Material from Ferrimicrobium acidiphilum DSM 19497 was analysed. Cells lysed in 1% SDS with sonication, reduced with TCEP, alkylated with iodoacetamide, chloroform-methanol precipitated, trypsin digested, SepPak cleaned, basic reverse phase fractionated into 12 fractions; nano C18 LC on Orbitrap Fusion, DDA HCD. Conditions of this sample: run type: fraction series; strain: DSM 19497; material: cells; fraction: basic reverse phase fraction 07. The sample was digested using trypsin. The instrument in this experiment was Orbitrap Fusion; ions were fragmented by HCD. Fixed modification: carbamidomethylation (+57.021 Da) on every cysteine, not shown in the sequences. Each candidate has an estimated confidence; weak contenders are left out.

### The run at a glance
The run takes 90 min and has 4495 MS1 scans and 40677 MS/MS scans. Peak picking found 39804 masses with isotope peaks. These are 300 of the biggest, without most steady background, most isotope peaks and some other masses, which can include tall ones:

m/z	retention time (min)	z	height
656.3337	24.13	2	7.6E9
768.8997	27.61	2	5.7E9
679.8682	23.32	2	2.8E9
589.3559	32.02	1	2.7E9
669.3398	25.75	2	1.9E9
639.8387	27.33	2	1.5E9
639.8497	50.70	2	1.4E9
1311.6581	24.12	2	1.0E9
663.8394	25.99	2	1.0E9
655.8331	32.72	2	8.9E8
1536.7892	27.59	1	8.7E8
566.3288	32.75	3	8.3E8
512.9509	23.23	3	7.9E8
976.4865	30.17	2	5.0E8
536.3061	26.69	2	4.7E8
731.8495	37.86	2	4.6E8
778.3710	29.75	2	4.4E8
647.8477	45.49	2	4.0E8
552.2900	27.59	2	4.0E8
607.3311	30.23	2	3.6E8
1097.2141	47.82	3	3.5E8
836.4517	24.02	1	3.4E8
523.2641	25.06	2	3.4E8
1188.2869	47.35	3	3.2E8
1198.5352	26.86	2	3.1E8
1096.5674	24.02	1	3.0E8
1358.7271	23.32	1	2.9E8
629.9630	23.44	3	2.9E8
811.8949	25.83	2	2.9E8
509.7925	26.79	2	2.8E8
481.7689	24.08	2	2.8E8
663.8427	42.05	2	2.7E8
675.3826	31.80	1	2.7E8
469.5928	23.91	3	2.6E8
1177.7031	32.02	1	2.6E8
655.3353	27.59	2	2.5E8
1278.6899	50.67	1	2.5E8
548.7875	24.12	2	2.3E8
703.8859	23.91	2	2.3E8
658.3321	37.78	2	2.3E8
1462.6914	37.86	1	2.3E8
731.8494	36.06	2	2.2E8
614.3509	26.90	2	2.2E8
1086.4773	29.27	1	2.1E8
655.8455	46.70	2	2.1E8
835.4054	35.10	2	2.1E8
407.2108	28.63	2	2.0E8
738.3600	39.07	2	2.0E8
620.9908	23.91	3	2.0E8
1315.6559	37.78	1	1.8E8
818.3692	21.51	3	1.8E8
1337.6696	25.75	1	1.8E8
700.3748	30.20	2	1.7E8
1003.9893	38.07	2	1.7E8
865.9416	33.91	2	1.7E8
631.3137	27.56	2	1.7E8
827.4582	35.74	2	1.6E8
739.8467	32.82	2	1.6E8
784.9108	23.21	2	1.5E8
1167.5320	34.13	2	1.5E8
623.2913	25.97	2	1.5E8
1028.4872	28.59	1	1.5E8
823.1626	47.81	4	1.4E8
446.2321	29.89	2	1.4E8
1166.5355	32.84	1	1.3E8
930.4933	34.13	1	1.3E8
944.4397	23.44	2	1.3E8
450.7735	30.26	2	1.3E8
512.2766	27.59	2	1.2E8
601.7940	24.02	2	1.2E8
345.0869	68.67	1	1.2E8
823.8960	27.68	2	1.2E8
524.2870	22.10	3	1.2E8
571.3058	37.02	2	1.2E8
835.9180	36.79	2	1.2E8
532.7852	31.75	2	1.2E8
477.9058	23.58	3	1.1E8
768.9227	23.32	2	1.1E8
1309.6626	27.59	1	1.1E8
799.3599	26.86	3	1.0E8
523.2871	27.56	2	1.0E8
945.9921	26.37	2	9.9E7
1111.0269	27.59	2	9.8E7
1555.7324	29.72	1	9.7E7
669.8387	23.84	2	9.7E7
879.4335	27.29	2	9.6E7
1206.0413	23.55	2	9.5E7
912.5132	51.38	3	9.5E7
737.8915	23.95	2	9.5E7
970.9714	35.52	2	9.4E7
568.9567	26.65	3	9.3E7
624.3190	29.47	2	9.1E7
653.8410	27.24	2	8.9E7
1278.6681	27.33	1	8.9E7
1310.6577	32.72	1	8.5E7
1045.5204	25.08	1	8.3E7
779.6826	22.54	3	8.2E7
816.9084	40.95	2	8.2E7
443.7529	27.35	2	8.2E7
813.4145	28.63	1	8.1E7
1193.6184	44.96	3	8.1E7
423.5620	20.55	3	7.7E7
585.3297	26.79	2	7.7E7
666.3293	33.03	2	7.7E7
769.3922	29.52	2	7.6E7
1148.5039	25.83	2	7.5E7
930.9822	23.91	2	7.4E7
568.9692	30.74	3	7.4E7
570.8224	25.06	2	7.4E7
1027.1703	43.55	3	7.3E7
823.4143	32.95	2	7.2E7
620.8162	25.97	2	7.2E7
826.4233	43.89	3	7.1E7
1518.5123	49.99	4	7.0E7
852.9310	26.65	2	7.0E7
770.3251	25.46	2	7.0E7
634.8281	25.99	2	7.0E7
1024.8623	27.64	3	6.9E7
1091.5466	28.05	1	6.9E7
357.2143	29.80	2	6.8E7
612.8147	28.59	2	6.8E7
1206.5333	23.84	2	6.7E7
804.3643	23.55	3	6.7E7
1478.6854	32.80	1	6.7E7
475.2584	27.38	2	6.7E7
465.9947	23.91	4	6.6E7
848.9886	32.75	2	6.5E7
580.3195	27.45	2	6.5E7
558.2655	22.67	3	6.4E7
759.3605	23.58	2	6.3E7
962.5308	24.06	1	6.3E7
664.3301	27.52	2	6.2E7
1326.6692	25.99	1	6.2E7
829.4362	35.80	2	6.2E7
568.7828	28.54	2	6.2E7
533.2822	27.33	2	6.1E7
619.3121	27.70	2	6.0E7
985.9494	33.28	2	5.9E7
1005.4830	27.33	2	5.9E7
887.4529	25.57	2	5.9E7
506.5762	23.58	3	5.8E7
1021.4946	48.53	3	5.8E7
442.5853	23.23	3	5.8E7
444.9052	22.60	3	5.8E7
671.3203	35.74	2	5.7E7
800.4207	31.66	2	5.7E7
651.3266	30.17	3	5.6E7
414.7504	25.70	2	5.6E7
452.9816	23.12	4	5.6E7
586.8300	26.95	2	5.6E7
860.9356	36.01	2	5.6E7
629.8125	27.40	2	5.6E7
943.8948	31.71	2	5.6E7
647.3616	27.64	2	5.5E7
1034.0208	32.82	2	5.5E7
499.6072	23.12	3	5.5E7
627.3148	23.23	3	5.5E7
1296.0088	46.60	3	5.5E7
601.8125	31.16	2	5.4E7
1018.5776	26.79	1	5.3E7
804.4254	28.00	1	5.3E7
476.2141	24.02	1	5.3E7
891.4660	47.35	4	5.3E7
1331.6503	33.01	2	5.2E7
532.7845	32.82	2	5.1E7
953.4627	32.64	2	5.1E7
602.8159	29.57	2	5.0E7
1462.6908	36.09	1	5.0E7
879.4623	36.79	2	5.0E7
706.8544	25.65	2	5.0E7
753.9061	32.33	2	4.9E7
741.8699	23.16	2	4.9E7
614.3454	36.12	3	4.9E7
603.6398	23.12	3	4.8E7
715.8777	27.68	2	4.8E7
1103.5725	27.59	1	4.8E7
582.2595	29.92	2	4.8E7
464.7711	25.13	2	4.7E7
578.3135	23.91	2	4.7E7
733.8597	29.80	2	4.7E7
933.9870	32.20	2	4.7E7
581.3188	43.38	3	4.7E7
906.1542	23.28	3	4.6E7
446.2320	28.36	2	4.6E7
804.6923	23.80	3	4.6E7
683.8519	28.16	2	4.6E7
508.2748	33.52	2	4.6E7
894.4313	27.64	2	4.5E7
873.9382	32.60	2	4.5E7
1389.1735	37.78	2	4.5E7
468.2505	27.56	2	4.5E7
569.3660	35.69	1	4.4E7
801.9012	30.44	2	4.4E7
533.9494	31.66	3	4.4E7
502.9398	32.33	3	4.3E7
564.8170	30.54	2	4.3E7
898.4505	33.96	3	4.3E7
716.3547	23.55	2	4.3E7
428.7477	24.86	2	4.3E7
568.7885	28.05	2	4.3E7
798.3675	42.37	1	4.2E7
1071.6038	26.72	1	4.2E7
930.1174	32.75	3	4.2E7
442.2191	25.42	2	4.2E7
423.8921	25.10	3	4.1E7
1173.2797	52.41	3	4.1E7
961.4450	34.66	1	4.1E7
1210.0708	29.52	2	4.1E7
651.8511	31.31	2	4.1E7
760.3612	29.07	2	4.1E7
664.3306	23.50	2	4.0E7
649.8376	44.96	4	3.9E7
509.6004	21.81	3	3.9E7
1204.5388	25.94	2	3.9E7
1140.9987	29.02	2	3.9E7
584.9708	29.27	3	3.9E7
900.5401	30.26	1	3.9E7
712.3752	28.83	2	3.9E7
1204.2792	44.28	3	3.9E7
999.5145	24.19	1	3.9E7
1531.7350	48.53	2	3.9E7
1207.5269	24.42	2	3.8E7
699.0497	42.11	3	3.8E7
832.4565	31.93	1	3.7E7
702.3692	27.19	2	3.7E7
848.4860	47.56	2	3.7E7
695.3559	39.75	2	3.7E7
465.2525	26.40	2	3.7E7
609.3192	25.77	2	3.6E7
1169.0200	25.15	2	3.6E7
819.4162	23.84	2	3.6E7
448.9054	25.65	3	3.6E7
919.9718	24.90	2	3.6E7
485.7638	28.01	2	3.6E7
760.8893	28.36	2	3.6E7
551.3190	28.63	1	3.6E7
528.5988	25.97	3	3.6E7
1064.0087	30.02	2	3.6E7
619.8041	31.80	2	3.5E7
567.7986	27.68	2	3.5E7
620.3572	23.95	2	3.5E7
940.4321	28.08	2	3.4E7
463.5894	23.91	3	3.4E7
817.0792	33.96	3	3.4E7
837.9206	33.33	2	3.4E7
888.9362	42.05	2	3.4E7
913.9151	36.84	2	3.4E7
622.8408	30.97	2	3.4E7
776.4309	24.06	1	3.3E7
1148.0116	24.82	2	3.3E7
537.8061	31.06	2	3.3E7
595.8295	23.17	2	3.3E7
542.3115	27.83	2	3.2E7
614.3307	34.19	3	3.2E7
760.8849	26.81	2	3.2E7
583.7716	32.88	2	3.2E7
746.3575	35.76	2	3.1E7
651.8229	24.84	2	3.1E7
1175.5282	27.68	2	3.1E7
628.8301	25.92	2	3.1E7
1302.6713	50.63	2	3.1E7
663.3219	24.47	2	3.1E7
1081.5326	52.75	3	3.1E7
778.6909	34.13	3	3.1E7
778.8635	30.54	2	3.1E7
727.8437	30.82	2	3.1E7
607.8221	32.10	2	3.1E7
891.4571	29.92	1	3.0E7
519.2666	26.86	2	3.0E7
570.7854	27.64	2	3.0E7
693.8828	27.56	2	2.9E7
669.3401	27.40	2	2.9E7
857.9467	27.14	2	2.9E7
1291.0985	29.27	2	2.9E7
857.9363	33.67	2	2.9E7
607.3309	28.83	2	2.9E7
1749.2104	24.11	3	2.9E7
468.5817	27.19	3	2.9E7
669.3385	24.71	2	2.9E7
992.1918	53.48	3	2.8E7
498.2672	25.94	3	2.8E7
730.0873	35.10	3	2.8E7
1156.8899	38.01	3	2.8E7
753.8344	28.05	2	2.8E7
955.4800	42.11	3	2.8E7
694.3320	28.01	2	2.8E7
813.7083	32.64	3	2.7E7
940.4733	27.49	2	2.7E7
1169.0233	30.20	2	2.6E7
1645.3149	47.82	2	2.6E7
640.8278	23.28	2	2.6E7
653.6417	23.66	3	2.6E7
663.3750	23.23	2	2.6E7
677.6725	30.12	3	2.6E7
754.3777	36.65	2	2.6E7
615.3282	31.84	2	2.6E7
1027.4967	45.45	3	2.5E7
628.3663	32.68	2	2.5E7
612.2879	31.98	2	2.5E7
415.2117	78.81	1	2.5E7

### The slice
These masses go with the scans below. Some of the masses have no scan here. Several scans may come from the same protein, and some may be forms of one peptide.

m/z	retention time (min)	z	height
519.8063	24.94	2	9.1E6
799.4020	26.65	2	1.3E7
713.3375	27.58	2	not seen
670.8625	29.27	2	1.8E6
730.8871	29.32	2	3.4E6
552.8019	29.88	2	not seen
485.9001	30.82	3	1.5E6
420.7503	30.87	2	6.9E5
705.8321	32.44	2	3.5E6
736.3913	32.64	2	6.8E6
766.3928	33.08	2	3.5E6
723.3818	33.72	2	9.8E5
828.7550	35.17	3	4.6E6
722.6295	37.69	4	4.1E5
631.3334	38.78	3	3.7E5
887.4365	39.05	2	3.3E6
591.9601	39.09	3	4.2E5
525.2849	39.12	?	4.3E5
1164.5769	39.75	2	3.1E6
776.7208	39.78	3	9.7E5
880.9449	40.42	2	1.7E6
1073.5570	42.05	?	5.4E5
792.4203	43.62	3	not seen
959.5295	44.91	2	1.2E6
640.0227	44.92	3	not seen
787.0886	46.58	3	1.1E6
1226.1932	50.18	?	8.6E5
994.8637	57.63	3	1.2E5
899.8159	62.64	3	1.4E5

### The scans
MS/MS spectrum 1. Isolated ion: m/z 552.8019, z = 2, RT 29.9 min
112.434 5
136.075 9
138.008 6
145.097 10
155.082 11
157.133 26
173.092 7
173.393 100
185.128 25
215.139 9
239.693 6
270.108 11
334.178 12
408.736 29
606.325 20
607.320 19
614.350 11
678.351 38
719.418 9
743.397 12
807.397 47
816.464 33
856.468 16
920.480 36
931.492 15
Fragment assignments:
607.320 y5
678.351 y6
807.397 y7
920.480 y8
185.128 b2
614.350 y6-CH4SO
743.397 y7-CH4SO
157.133 a2
Putative IDs:
1) ALLEAAM(+15.99)ELK, probability 90%

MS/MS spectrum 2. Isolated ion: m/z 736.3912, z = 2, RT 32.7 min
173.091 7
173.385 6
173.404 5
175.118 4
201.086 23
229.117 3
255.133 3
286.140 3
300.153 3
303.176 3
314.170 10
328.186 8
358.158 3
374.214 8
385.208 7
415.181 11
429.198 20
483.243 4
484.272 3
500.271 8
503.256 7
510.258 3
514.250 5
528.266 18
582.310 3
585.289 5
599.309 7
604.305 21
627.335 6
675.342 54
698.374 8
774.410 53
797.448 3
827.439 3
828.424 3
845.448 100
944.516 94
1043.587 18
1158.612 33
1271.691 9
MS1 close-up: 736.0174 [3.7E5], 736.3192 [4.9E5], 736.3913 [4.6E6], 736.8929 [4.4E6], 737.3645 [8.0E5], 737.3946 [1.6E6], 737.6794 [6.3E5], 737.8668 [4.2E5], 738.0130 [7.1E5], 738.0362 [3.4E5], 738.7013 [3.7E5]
Fragment assignments:
175.118 y1
303.176 y2
374.214 y3
503.256 y4
604.305 y5
675.342 y6
774.410 y7
845.448 y8
944.516 y9
1043.587 y10
1158.612 y11
1271.691 y12
201.086 b2
314.170 b3
429.198 b4
528.266 b5
627.335 b6
698.374 b7
797.448 b8
827.439 y8-H2O
828.424 y8-NH3
510.258 b5-H2O
173.091 a2
500.271 a5
229.117 ID internal
328.186 IDV internal
358.158 EID internal
385.208 DVVA internal
Putative IDs:
1) AEIDVVAVATEAQR, probability 99%

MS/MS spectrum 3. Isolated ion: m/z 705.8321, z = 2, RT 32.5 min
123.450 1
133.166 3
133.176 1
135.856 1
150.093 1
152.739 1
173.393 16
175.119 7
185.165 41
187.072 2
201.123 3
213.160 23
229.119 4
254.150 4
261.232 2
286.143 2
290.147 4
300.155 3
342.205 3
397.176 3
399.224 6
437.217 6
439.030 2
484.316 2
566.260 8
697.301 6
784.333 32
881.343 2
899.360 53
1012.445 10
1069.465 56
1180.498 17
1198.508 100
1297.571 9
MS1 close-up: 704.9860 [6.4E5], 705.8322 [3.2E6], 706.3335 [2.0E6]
Fragment assignments:
175.119 y1
290.147 y2
437.217 y3
566.260 y4
697.301 y5
784.333 y6
899.360 y7
1012.445 y8
1069.465 y9
1198.508 y10
1297.571 y11
213.160 b2
342.205 b3
399.224 b4
881.343 y7-H2O
1180.498 y10-H2O
185.165 a2
187.072 Q(+0.98)G internal
201.123 VQ(+0.98)-CO internal
229.119 VQ(+0.98) internal
286.143 VQ(+0.98)G internal
300.155 Q(+0.98)GI internal
Putative IDs:
1) IVQ(+0.98)GIDSMEFDR, probability 99%

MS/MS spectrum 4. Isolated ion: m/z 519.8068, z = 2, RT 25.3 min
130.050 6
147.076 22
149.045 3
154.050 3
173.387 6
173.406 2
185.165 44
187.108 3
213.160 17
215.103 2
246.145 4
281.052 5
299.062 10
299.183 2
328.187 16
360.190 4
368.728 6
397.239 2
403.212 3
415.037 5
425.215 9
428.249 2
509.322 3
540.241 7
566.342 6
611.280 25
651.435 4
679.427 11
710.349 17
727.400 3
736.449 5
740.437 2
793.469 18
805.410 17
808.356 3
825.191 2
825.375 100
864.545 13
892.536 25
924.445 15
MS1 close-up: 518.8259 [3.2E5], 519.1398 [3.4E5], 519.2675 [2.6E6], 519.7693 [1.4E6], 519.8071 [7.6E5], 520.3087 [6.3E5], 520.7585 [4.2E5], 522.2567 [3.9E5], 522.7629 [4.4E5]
Fragment assignments:
147.076 y1
246.145 y2
360.190 y4
740.437 y8
299.183 b3
509.322 b5
566.342 b6
679.427 b7
736.449 b8
368.728 b8 2+
793.469 b9
397.239 b9 2+
892.536 b10
130.050 y1-NH3
651.435 a7
864.545 a10
Putative IDs:
1) RAAPIGIGGVQ, probability 99%

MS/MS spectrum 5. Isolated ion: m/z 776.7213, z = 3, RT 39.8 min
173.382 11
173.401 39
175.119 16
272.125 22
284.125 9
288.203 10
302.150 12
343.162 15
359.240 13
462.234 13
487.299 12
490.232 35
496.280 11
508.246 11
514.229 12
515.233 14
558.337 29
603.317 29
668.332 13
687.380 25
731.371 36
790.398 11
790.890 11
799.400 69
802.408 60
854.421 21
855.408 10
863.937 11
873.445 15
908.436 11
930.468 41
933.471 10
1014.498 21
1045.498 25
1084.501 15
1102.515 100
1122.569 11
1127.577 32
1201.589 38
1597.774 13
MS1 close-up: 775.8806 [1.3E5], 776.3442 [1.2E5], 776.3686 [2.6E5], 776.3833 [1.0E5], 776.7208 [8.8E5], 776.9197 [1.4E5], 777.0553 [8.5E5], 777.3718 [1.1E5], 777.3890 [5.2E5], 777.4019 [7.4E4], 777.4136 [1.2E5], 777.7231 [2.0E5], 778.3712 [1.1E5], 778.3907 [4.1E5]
Fragment assignments:
175.119 y1
288.203 y2
359.240 y3
487.299 y4
558.337 y5
687.380 y6
802.408 y7
873.445 y8
930.468 y9
1045.498 y10
1102.515 y11
1201.589 y12
1597.774 y16
799.400 y16 2+
272.125 b3
343.162 b4
490.232 b5
603.317 b6
731.371 b7
1014.498 b10
1127.577 b11
1084.501 y11-H2O
790.398 y16-H2O 2+
790.890 y16-NH3 2+
854.421 y17-H2O 2+
462.234 a5
284.125 PGE internal
496.280 PGEIV internal
Putative IDs:
1) DGVAFIQPGEIVGDGADEAQAIR, probability 99%

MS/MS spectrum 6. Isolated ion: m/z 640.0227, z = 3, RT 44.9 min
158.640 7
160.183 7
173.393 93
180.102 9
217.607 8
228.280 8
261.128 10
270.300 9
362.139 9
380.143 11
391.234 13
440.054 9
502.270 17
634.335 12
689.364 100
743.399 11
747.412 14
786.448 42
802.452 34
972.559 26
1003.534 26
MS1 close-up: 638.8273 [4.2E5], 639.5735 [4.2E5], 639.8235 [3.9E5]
Fragment assignments:
391.234 y3
689.364 y6
802.452 y7
972.559 y9
261.128 b2
634.335 b5
747.412 b6
1003.534 b9
Putative IDs:
1) LM(+15.99)PIYLAQGLLPSNPFK, probability 99%

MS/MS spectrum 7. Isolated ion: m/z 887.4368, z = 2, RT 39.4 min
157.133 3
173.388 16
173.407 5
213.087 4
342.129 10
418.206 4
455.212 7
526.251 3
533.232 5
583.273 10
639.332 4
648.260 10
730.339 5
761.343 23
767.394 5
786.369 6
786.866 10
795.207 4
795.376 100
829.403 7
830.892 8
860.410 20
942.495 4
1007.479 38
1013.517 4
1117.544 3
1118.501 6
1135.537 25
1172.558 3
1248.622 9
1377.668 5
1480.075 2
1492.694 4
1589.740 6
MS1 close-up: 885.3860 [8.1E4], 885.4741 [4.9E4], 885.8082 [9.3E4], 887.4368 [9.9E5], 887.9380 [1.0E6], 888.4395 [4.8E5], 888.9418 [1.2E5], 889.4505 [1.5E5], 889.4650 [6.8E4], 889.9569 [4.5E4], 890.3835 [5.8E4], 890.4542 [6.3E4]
Fragment assignments:
418.206 y4
533.232 y5
648.260 y6
761.343 y7
860.410 y8
1007.479 y9
1135.537 y10
1248.622 y11
1377.668 y12
1492.694 y13
1589.740 y14
795.376 y14 2+
830.892 y15 2+
526.251 b5
639.332 b6
767.394 b7
1118.501 y10-NH3
786.369 y14-H2O 2+
786.866 y14-NH3 2+
157.133 a2
213.087 PD internal
342.129 PDQ(+0.98) internal
455.212 PDQ(+0.98)L internal
583.273 PDQ(+0.98)LQ internal
730.339 PDQ(+0.98)LQF internal
Putative IDs:
1) LAPDQ(+0.98)LQFVIDDAGDR, probability 99%

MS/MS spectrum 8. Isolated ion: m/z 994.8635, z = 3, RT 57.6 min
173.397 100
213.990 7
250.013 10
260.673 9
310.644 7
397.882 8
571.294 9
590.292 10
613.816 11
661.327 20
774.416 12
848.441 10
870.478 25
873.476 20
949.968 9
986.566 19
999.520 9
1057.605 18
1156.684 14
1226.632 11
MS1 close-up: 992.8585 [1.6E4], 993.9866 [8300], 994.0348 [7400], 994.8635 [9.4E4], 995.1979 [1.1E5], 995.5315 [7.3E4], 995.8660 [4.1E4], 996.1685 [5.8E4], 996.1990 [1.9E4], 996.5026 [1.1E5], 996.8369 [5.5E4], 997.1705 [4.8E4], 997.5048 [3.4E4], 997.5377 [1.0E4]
Fragment assignments:
590.292 y5
661.327 y6
774.416 y7
873.476 y8
986.566 y9
1057.605 y10
1156.684 y11
870.478 b8
1226.632 b12
613.816 b12 2+
848.441 b17 2+
999.520 y20-H2O 2+
Putative IDs:
1) ERTDVVAVPAMGVVAEAMVALVLANEATR, probability 90%

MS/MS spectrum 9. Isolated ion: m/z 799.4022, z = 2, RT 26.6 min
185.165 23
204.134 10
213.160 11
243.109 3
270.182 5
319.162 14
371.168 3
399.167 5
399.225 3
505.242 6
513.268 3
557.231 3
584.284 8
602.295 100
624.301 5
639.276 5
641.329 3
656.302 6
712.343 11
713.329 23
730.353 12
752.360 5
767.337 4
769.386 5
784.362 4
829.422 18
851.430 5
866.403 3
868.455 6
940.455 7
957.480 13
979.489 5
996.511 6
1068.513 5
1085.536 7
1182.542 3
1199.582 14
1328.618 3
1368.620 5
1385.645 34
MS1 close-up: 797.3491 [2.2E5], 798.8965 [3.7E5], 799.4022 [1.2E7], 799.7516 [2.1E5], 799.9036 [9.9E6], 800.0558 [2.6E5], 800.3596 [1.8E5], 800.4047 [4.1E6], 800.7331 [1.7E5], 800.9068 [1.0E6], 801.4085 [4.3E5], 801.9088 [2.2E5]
Fragment assignments:
204.134 y2
319.162 y3
505.242 y4
602.295 y5
730.353 y6
829.422 y7
957.480 y8
1085.536 y9
1199.582 y10
1328.618 y11
1385.645 y12
213.160 b2
270.182 b3
399.225 b4
513.268 b5
641.329 b6
769.386 b7
868.455 b8
996.511 b9
584.284 y5-H2O
712.343 y6-H2O
713.329 y6-NH3
940.455 y8-NH3
1068.513 y9-NH3
656.302 y11-NH3 2+
1368.620 y12-NH3
624.301 b6-NH3
752.360 b7-NH3
851.430 b8-NH3
979.489 b9-NH3
185.165 a2
243.109 NQ internal
371.168 NQQ internal
399.167 PWD internal
Putative IDs:
1) IVGENQQVQPWDGK, probability 99%

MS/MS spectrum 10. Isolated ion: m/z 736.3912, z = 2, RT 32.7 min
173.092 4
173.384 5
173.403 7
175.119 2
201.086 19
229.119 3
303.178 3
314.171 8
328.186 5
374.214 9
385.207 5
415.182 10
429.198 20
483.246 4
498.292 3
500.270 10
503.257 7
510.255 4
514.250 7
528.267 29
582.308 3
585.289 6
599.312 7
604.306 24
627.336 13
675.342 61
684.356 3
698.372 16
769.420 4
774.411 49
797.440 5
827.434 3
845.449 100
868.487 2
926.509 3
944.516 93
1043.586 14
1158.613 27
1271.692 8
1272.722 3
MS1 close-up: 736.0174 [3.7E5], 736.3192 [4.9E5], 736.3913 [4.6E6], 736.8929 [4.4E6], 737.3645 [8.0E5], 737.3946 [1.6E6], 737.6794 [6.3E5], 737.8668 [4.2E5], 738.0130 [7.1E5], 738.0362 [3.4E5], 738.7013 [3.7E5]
Same precursor as scan 2 and at about the same time. Recurring here: that scan's y5, y6, y7, y8, y9, y10, y11 and y12.
Fragment assignments:
175.119 y1
303.178 y2
374.214 y3
503.257 y4
604.306 y5
675.342 y6
774.411 y7
845.449 y8
944.516 y9
1043.586 y10
1158.613 y11
1271.692 y12
201.086 b2
314.171 b3
429.198 b4
528.267 b5
627.336 b6
698.372 b7
797.440 b8
827.434 y8-H2O
926.509 y9-H2O
510.255 b5-H2O
173.092 a2
500.270 a5
229.119 ID internal
328.186 IDV internal
385.207 DVVA internal
Putative IDs:
1) AEIDVVAVATEAQR, probability 99%

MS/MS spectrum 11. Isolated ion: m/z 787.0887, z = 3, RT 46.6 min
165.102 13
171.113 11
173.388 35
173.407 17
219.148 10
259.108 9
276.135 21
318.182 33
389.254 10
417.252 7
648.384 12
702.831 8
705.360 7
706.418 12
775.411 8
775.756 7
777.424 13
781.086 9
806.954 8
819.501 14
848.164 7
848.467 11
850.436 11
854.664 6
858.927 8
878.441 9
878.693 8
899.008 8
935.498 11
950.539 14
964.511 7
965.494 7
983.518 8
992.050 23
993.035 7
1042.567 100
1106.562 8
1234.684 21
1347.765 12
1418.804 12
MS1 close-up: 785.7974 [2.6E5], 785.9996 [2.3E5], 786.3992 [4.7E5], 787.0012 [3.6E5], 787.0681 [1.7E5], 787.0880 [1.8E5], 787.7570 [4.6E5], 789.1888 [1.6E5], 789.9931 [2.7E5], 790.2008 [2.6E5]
Fragment assignments:
706.418 y6
819.501 y7
950.539 y8
1234.684 y11
1347.765 y12
1418.804 y13
806.954 y15 2+
899.008 y17 2+
992.050 y19 2+
276.135 b2
705.360 b14 2+
1042.567 b20 2+
983.518 y19-NH3 2+
259.108 b2-NH3
781.086 parent-H2O 3+
171.113 LG internal
318.182 LFG internal
Putative IDs:
1) FQTGELAGHALGNLMLFGLLEK, probability 99%

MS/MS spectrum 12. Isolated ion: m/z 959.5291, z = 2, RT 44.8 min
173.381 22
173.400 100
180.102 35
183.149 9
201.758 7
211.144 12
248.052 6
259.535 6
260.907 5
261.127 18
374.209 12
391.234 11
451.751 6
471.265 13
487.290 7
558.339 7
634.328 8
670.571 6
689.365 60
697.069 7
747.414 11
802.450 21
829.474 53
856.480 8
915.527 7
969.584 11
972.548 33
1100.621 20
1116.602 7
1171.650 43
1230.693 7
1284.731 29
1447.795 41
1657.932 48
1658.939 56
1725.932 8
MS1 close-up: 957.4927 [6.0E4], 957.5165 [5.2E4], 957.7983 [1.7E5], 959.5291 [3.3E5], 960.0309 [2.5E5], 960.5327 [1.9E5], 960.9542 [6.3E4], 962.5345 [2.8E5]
The same neutral mass as scan 6, at another charge and at about the same time. Shared peaks include scan 6's b2, b5, b6, y3, y6, y7 and y9.
Fragment assignments:
391.234 y3
689.365 y6
802.450 y7
915.527 y8
972.548 y9
1100.621 y10
1171.650 y11
1284.731 y12
1447.795 y13
1657.932 y15
829.474 y15 2+
261.127 b2
471.265 b4
634.328 b5
747.414 b6
1116.602 b10
374.209 y3-NH3
183.149 PI-CO internal
211.144 PI internal
487.290 PIYL internal
1658.939 y15 iso1
Putative IDs:
1) LM(+15.99)PIYLAQGLLPSNPFK, probability 99%

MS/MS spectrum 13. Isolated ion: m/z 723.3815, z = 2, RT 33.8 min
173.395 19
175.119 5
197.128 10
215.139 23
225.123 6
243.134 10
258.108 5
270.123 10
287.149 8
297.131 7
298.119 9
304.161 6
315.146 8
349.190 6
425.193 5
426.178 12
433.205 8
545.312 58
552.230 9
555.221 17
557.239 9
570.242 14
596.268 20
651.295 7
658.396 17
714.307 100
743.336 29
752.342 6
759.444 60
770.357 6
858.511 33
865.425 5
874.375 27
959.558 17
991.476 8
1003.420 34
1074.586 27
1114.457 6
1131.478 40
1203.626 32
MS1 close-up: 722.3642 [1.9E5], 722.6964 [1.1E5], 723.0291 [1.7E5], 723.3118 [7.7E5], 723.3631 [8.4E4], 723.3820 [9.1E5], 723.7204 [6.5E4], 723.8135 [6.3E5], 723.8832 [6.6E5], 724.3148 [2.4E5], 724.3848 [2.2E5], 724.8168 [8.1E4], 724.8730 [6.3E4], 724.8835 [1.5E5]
Fragment assignments:
349.190 y3
545.312 y5
658.396 y6
759.444 y7
858.511 y8
959.558 y9
1074.586 y10
1203.626 y11
243.134 b2
225.123 b2-H2O
570.242 b5-H2O
770.357 b7-H2O
215.139 a2
197.128 PV internal
Putative IDs:
1) EIQ(+0.98)DTVTIPVMAK, probability 99%

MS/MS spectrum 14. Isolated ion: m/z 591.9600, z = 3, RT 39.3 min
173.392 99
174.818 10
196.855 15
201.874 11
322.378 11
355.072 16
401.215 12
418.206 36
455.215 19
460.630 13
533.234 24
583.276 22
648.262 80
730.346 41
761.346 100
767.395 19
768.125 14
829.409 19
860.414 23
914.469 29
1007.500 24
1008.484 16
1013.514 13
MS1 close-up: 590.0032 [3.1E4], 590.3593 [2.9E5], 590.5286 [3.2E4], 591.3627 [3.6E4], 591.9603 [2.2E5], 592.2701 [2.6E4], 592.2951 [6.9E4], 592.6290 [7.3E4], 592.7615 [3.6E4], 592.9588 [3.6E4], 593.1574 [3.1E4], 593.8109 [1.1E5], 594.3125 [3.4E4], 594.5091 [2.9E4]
Fragment assignments:
418.206 y4
533.234 y5
648.262 y6
761.346 y7
860.414 y8
767.395 b7
914.469 b8
455.215 PDQ(+0.98)L internal
583.276 PDQ(+0.98)LQ internal
730.346 PDQ(+0.98)LQF internal
Putative IDs:
1) LAPDQ(+0.98)LQFVIDDAGDR, probability 45%
2) LAPDQLQ(+0.98)FVIDDAGDR, probability 40%

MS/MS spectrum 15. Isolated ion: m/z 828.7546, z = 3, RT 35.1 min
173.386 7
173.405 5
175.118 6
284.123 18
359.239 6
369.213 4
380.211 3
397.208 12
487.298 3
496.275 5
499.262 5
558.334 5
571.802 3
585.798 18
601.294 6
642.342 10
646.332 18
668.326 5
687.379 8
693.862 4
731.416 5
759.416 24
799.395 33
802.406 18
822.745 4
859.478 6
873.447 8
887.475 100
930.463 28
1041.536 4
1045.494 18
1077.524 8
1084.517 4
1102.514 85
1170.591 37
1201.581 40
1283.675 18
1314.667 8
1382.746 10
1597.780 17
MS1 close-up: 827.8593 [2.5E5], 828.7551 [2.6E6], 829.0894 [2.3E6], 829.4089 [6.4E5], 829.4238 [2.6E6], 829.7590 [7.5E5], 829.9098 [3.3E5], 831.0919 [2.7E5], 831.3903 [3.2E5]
Compared with scan 5, this peptide measures about 156.10 Da heavier. Recurring here: scan 5's y7, y8, y9, y10, y11, y12, y16 and y16 2+. Shifted by that mass: that scan's b4 to 499.262 (b5 here), b5 to 646.332 (b6 here), b6 to 759.416 (b7 here), b7 to 887.475 (b8 here), b10 to 1170.591 (b11 here).
Fragment assignments:
175.118 y1
359.239 y3
487.298 y4
558.334 y5
687.379 y6
802.406 y7
873.447 y8
930.463 y9
1045.494 y10
1102.514 y11
1201.581 y12
601.294 y12 2+
1314.667 y13
1597.780 y16
799.395 y16 2+
499.262 b5
646.332 b6
759.416 b7
380.211 b7 2+
887.475 b8
1170.591 b11
585.798 b11 2+
1283.675 b12
642.342 b12 2+
1382.746 b13
731.416 a7
859.478 a8
822.745 parent-H2O 3+
284.123 PGE internal
397.208 PGEI internal
496.275 PGEIV internal
Putative IDs:
1) RDGVAFIQPGEIVGDGADEAQAIR, probability 99%

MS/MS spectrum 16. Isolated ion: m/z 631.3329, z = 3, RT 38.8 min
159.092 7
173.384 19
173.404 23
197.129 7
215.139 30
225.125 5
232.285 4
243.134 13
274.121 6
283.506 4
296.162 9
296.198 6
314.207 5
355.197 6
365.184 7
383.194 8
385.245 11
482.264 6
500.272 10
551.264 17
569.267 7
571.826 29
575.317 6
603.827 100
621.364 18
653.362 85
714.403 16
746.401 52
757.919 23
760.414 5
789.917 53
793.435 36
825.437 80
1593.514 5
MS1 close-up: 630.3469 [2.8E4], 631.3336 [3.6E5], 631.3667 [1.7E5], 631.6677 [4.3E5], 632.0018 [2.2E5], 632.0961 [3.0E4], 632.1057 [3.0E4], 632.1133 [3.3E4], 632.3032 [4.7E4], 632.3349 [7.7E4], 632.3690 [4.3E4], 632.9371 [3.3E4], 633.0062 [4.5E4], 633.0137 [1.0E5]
Fragment assignments:
482.264 y7 2+
575.317 y9 2+
603.827 y10 2+
653.362 y11 2+
746.401 y12 2+
789.917 y13 2+
825.437 y14 2+
243.134 b2
571.826 y10-CH4SO 2+
621.364 y11-CH4SO 2+
714.403 y12-CH4SO 2+
757.919 y13-CH4SO 2+
793.435 y14-CH4SO 2+
225.125 b2-H2O
296.162 b3-H2O
383.194 b4-H2O
215.139 a2
274.121 SW internal
159.092 immonium W
Putative IDs:
1) ELASWVGSVFRPIQM(+15.99)R, probability 90%

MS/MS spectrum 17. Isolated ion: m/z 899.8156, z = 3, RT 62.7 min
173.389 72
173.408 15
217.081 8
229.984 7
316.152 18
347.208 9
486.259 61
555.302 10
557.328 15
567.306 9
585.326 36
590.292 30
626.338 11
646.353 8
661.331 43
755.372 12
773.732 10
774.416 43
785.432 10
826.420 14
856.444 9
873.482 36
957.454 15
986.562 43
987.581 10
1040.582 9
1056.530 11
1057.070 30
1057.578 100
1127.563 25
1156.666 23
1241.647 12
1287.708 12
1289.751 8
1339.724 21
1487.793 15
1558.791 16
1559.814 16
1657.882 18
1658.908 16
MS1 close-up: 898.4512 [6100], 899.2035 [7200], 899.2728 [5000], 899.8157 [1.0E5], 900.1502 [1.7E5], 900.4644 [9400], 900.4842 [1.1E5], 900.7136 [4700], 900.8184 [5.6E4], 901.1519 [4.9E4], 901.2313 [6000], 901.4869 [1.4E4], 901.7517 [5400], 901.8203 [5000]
Compared with scan 8, this peptide measures about 285.14 Da lighter. Shared peaks include that scan's y5, y6, y7, y8, y9 and y11. Shifted by that mass: that scan's b8 to 585.326 (b6 here).
Fragment assignments:
347.208 y3
590.292 y5
661.331 y6
774.416 y7
873.482 y8
986.562 y9
1156.666 y11
1287.708 y12
1487.793 y14
1657.882 y16
1057.070 y21 2+
217.081 b2
316.152 b3
486.259 b5
585.326 b6
856.444 y8-NH3
1040.582 y10-NH3
567.306 b6-H2O
557.328 a6
Putative IDs:
1) TDVVAVPAMGVVAEAMVALVLANEATR, probability 99%

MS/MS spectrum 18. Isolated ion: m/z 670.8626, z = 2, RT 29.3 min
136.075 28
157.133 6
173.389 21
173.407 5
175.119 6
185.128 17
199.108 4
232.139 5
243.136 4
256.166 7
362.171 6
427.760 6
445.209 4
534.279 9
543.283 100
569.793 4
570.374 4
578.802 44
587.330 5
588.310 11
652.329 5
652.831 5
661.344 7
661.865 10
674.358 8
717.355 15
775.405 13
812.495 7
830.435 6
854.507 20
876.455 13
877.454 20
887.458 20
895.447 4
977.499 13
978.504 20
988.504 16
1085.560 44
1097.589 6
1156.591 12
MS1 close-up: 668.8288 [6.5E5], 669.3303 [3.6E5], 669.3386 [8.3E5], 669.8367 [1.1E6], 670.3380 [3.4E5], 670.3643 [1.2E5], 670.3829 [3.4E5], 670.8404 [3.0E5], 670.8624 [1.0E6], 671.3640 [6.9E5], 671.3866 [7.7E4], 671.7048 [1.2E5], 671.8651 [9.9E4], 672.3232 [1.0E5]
Fragment assignments:
175.119 y1
588.310 y5
717.355 y6
830.435 y7
887.458 y8
988.504 y9
1085.560 y10
543.283 y10 2+
1156.591 y11
578.802 y11 2+
185.128 b2
256.166 b3
534.279 y10-H2O 2+
569.793 y11-H2O 2+
157.133 a2
199.108 PT internal
243.136 LE internal
Putative IDs:
1) LAAPTGLEGQLDR, probability 99%

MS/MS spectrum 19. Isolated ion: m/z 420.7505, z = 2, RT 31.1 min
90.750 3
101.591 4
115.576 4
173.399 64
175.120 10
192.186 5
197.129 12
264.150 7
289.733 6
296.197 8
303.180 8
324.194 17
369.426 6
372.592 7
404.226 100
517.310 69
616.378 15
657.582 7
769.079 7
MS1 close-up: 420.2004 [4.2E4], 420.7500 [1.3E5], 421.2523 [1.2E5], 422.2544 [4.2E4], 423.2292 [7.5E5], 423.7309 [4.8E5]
Fragment assignments:
175.120 y1
303.180 y2
404.226 y3
517.310 y4
616.378 y5
324.194 b3
197.129 a2
296.197 a3
Putative IDs:
1) (-17.03)-QLVITQR, probability 60%
2) (-17.03)-QIVLTQR, probability 40%

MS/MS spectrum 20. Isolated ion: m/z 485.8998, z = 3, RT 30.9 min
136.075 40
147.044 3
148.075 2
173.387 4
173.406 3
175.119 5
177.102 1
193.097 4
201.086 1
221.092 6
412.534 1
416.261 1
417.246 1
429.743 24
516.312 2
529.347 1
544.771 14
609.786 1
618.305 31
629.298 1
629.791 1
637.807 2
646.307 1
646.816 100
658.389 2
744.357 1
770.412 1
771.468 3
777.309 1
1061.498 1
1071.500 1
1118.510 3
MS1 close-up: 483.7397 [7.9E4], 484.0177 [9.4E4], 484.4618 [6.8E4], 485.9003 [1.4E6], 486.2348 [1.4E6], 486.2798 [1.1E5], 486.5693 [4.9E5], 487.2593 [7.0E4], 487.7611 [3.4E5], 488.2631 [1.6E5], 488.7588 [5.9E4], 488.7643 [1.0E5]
Fragment assignments:
175.119 y1
417.246 y3
516.312 y4
429.743 y7 2+
544.771 y9 2+
618.305 y10 2+
646.816 y11 2+
221.092 b2
770.412 y6-NH3
1071.500 y9-NH3
609.786 y10-NH3 2+
637.807 y11-H2O 2+
193.097 a2
136.075 immonium Y
Putative IDs:
1) YGFDDARDVLER, probability 99%

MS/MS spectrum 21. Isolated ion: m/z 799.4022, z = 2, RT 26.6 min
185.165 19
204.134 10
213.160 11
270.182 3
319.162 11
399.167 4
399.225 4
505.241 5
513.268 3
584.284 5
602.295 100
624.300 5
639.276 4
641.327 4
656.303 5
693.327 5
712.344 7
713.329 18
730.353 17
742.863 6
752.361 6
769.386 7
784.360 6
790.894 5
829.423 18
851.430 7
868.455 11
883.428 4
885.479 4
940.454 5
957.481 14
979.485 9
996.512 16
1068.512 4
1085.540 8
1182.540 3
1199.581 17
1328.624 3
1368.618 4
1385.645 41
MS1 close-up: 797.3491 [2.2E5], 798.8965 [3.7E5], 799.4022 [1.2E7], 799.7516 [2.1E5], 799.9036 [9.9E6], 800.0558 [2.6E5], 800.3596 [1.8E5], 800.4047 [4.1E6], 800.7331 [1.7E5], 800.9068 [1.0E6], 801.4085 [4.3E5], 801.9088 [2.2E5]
Same precursor as scan 9 and at about the same time. Recurring here: scan 9's y5, y6, y7, y8, y9, y10, y11 and y12.
Fragment assignments:
204.134 y2
319.162 y3
505.241 y4
602.295 y5
730.353 y6
829.423 y7
957.481 y8
1085.540 y9
1199.581 y10
1328.624 y11
1385.645 y12
693.327 y12 2+
742.863 y13 2+
213.160 b2
270.182 b3
399.225 b4
513.268 b5
641.327 b6
769.386 b7
868.455 b8
996.512 b9
584.284 y5-H2O
712.344 y6-H2O
713.329 y6-NH3
940.454 y8-NH3
1068.512 y9-NH3
656.303 y11-NH3 2+
1368.618 y12-NH3
624.300 b6-NH3
752.361 b7-NH3
851.430 b8-NH3
979.485 b9-NH3
185.165 a2
790.894 parent-NH3 2+
399.167 PWD internal
Putative IDs:
1) IVGENQQVQPWDGK, probability 99%

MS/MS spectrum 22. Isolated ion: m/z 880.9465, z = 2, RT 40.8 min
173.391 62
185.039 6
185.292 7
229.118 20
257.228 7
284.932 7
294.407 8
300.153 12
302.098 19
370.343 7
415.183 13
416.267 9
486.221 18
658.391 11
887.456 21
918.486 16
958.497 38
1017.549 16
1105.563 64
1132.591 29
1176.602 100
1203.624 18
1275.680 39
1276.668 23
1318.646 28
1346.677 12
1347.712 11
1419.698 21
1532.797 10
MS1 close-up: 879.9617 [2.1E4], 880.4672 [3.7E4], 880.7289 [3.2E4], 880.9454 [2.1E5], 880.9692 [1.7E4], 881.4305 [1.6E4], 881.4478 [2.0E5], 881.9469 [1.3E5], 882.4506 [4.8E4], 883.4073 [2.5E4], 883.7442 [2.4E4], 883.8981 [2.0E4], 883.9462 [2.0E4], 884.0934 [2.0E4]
Fragment assignments:
416.267 y4
658.391 y6
887.456 y8
958.497 y9
1105.563 y10
1176.602 y11
1275.680 y12
302.098 b3
415.183 b4
486.221 b5
300.153 GEL internal
Putative IDs:
1) DGELAVAFANDEIAIGR, probability 99%

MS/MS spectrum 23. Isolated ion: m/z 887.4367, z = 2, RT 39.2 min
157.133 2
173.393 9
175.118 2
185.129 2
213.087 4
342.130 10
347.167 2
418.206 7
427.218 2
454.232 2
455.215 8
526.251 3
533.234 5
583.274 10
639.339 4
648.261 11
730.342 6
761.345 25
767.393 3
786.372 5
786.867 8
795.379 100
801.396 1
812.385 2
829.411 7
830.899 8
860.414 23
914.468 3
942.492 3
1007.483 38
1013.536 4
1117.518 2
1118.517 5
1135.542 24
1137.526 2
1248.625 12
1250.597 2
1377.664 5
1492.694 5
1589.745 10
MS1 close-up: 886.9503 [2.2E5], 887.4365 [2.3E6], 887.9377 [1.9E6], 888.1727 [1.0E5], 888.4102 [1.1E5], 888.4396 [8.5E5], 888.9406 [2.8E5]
The same precursor as scan 7 and at about the same time. The peaks in common include scan 7's y9, y10, y11, y12, y13, y14, y14 2+ and y15 2+.
Fragment assignments:
175.118 y1
347.167 y3
418.206 y4
533.234 y5
648.261 y6
761.345 y7
860.414 y8
1007.483 y9
1135.542 y10
1248.625 y11
1377.664 y12
1492.694 y13
1589.745 y14
795.379 y14 2+
830.899 y15 2+
185.129 b2
526.251 b5
639.339 b6
767.393 b7
914.468 b8
1013.536 b9
1117.518 y10-H2O
1118.517 y10-NH3
786.372 y14-H2O 2+
786.867 y14-NH3 2+
157.133 a2
213.087 PD internal
342.130 PDQ(+0.98) internal
455.215 PDQ(+0.98)L internal
583.274 PDQ(+0.98)LQ internal
730.342 PDQ(+0.98)LQF internal
Putative IDs:
1) LAPDQ(+0.98)LQFVIDDAGDR, probability 99%

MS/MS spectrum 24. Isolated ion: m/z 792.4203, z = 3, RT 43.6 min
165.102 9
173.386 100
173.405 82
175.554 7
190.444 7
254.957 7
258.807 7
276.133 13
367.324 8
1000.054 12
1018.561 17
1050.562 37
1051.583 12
Relative to scan 11, the neutral mass is about 15.99 Da heavier. The peaks in common include that scan's b2. Moved by the same mass, divided by the ion's charge: scan 11's b20 2+ to 1050.562, y19 2+ to 1000.054.
Fragment assignments:
1000.054 y19 2+
276.133 b2
1050.562 b20 2+
Putative IDs:
1) FQTGELAGHALGNLM(+15.99)LFGLLEK, probability 60%

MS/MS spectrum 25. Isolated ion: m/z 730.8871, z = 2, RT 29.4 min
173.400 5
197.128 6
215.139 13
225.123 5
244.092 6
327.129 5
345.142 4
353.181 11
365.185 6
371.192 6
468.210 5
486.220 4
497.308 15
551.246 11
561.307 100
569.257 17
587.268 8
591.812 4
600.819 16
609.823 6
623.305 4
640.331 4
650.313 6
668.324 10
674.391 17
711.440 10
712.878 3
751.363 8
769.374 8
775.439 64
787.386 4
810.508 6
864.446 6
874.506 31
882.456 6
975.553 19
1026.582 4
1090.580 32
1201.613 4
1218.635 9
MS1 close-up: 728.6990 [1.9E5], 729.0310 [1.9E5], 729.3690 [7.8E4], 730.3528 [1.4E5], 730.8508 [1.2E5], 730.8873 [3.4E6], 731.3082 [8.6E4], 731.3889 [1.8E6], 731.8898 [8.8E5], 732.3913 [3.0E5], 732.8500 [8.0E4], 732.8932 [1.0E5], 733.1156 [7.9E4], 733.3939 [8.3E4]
Fragment assignments:
365.185 y3
561.307 y5
674.391 y6
775.439 y7
874.506 y8
975.553 y9
1090.580 y10
1218.635 y11
609.823 y11 2+
371.192 b3
486.220 b4
587.268 b5
787.386 b7
497.308 y5-CH4SO
711.440 y7-CH4SO
810.508 y8-CH4SO
1026.582 y10-CH4SO
1201.613 y11-NH3
600.819 y11-H2O 2+
225.123 b2-H2O
353.181 b3-H2O
468.210 b4-H2O
569.257 b5-H2O
668.324 b6-H2O
769.374 b7-H2O
882.456 b8-H2O
215.139 a2
197.128 PV internal
244.092 QD internal
327.129 QDT-H2O internal
345.142 QDT internal
Putative IDs:
1) EIQDTVTIPVM(+15.99)AK, probability 99%

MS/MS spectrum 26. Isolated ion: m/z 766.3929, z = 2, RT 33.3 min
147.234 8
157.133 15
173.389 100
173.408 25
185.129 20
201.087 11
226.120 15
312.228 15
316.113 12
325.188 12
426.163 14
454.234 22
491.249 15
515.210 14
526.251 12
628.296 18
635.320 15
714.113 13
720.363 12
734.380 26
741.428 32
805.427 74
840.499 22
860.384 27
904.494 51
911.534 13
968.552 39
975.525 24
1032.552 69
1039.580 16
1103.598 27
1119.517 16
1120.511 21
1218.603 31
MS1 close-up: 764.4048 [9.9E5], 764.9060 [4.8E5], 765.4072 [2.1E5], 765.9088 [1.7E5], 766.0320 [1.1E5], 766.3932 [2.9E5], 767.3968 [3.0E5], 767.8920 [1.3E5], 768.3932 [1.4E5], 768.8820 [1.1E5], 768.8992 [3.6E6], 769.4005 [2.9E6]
Fragment assignments:
635.320 y5
734.380 y6
805.427 y7
904.494 y8
975.525 y9
1032.552 y10
1103.598 y11
1218.603 y12
185.129 b2
628.296 b7
741.428 y7-CH4SO
840.499 y8-CH4SO
911.534 y9-CH4SO
968.552 y10-CH4SO
157.133 a2
201.087 AE internal
316.113 AED internal
Putative IDs:
1) IAEDAGAVAVM(+15.99)ALER, probability 99%

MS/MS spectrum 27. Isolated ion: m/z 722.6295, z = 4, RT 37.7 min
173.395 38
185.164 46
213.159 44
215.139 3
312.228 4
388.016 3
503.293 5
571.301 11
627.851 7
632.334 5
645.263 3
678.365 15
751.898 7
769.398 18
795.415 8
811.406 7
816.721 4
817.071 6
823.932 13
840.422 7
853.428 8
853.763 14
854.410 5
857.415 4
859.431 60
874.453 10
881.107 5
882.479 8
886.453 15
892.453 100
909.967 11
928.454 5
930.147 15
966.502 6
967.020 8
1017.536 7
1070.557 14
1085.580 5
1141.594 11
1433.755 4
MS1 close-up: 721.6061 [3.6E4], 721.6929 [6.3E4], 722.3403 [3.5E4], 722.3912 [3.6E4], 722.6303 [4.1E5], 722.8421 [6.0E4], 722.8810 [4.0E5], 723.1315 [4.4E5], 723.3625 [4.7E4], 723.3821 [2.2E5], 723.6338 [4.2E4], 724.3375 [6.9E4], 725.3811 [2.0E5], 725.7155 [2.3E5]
Fragment assignments:
503.293 y5
632.334 y6
769.398 y7
882.479 y8
1070.557 y10
1141.594 y11
571.301 y11 2+
678.365 y13 2+
751.898 y14 2+
795.415 y15 2+
823.932 y16 2+
874.453 y17 2+
909.967 y18 2+
966.502 y19 2+
840.422 y24 3+
859.431 y25 3+
892.453 y26 3+
930.147 y27 3+
213.159 b2
312.228 b3
185.164 a2
215.139 TI internal
Putative IDs:
1) VLVGAYDHTIATGSFTLASTLHETVAGR, probability 99%

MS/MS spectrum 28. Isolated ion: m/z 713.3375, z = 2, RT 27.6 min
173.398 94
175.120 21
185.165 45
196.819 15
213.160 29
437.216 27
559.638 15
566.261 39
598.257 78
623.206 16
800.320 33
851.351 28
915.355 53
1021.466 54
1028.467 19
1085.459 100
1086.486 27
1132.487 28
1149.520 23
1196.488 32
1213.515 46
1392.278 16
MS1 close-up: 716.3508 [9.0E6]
Against scan 3, the neutral mass is about 15.01 Da heavier. Recurring here: that scan's b2, y1, y3 and y4. Shifted by that mass: that scan's y10 to 1213.515.
Fragment assignments:
175.120 y1
437.216 y3
566.261 y4
800.320 y6
915.355 y7
1085.459 y9
1213.515 y10
213.160 b2
851.351 y7-CH4SO
1021.466 y9-CH4SO
1149.520 y10-CH4SO
1196.488 y10-NH3
598.257 y10-H2O 2+
185.165 a2
Putative IDs:
1) IVQGIDSM(+15.99)EFDR, probability 99%

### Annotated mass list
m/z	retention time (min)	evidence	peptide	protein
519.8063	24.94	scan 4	RAAPIGIGGVQ	Uncharacterized protein (A0A0D8FPM5)
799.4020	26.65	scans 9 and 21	IVGENQQVQPWDGK	Long-chain-fatty-acid--CoA ligase (A0A0D8FRX7)
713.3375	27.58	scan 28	IVQGIDSM(+15.99)EFDR	ppdK
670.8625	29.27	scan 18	LAAPTGLEGQLDR	Uncharacterized protein (A0A0D8FPM5)
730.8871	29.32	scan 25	EIQDTVTIPVM(+15.99)AK	pdxS
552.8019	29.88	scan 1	ALLEAAM(+15.99)ELK	ppdK
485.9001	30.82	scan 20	YGFDDARDVLER	aroC
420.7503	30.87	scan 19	(-17.03)-QLVITQR (I or L uncertain)	Uncharacterized protein (A0A0D8FPM5)
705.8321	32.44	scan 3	IVQ(+0.98)GIDSMEFDR	ppdK
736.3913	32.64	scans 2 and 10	AEIDVVAVATEAQR	ispG
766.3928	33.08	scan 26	IAEDAGAVAVM(+15.99)ALER	pdxS
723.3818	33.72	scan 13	EIQ(+0.98)DTVTIPVMAK	pdxS
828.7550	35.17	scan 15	RDGVAFIQPGEIVGDGADEAQAIR	SEC-C motif protein (A0A0D8FU32)
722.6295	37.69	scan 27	VLVGAYDHTIATGSFTLASTLHETVAGR	Uncharacterized protein (A0A0D8FPM5)
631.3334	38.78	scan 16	ELASWVGSVFRPIQM(+15.99)R	SEC-C motif protein (A0A0D8FU32)
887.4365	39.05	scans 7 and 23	LAPDQ(+0.98)LQFVIDDAGDR	Long-chain-fatty-acid--CoA ligase (A0A0D8FRX7)
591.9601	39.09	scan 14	LAPDQ(+0.98)LQFVIDDAGDR (site uncertain)	Long-chain-fatty-acid--CoA ligase (A0A0D8FRX7)
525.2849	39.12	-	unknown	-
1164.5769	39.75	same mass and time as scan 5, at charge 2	DGVAFIQPGEIVGDGADEAQAIR	SEC-C motif protein (A0A0D8FU32)
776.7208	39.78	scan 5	DGVAFIQPGEIVGDGADEAQAIR	SEC-C motif protein (A0A0D8FU32)
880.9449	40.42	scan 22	DGELAVAFANDEIAIGR	Uncharacterized protein (A0A0D8FPM5)
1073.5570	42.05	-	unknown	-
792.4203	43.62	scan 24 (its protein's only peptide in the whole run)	FQTGELAGHALGNLM(+15.99)LFGLLEK (uncertain)	Gluconeogenesis factor (A0A0D8FUA0), if the peptide is right (rests on one peptide)
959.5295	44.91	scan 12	LM(+15.99)PIYLAQGLLPSNPFK	ppdK
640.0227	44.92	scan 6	LM(+15.99)PIYLAQGLLPSNPFK	ppdK
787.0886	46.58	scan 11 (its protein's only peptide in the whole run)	FQTGELAGHALGNLMLFGLLEK	Gluconeogenesis factor (A0A0D8FUA0) (rests on one peptide)
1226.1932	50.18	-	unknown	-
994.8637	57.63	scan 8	ERTDVVAVPAMGVVAEAMVALVLANEATR	aroC
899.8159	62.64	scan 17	TDVVAVPAMGVVAEAMVALVLANEATR	aroC

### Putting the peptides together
- Scans 1, 3, 6, 12 and 28: 3 peptides of Pyruvate, phosphate dikinase (ppdK, A0A0D8FS54). These scans cover residues 145-156, 684-693 and 784-800 of its 873 residues.
- Scans 4, 18, 19, 22 and 27: 5 peptides of Uncharacterized protein (FEAC_30370, A0A0D8FPM5). These scans cover residues 128-155, 323-329, 580-590, 600-612 and 686-702 of its 709 residues.
- Scans 5, 15 and 16: 3 peptides of SEC-C motif protein (FEAC_18260, A0A0D8FU32). These scans cover residues 163-186 and 617-632 of its 837 residues.
- Scans 7, 9, 14, 21 and 23: 2 peptides of Long-chain-fatty-acid--CoA ligase (FEAC_23600, A0A0D8FRX7). These scans cover residues 99-114 and 377-390 of its 557 residues.
- Scans 8, 17 and 20: 3 peptides of Chorismate synthase (aroC, A0A0D8FU65). These scans cover residues 117-128 and 335-363 of its 406 residues.
- Scans 13, 25 and 26: 2 peptides of Pyridoxal 5'-phosphate synthase subunit PdxS (pdxS, A0A0D8FYU8). These scans cover residues 35-49 and 71-83 of its 295 residues.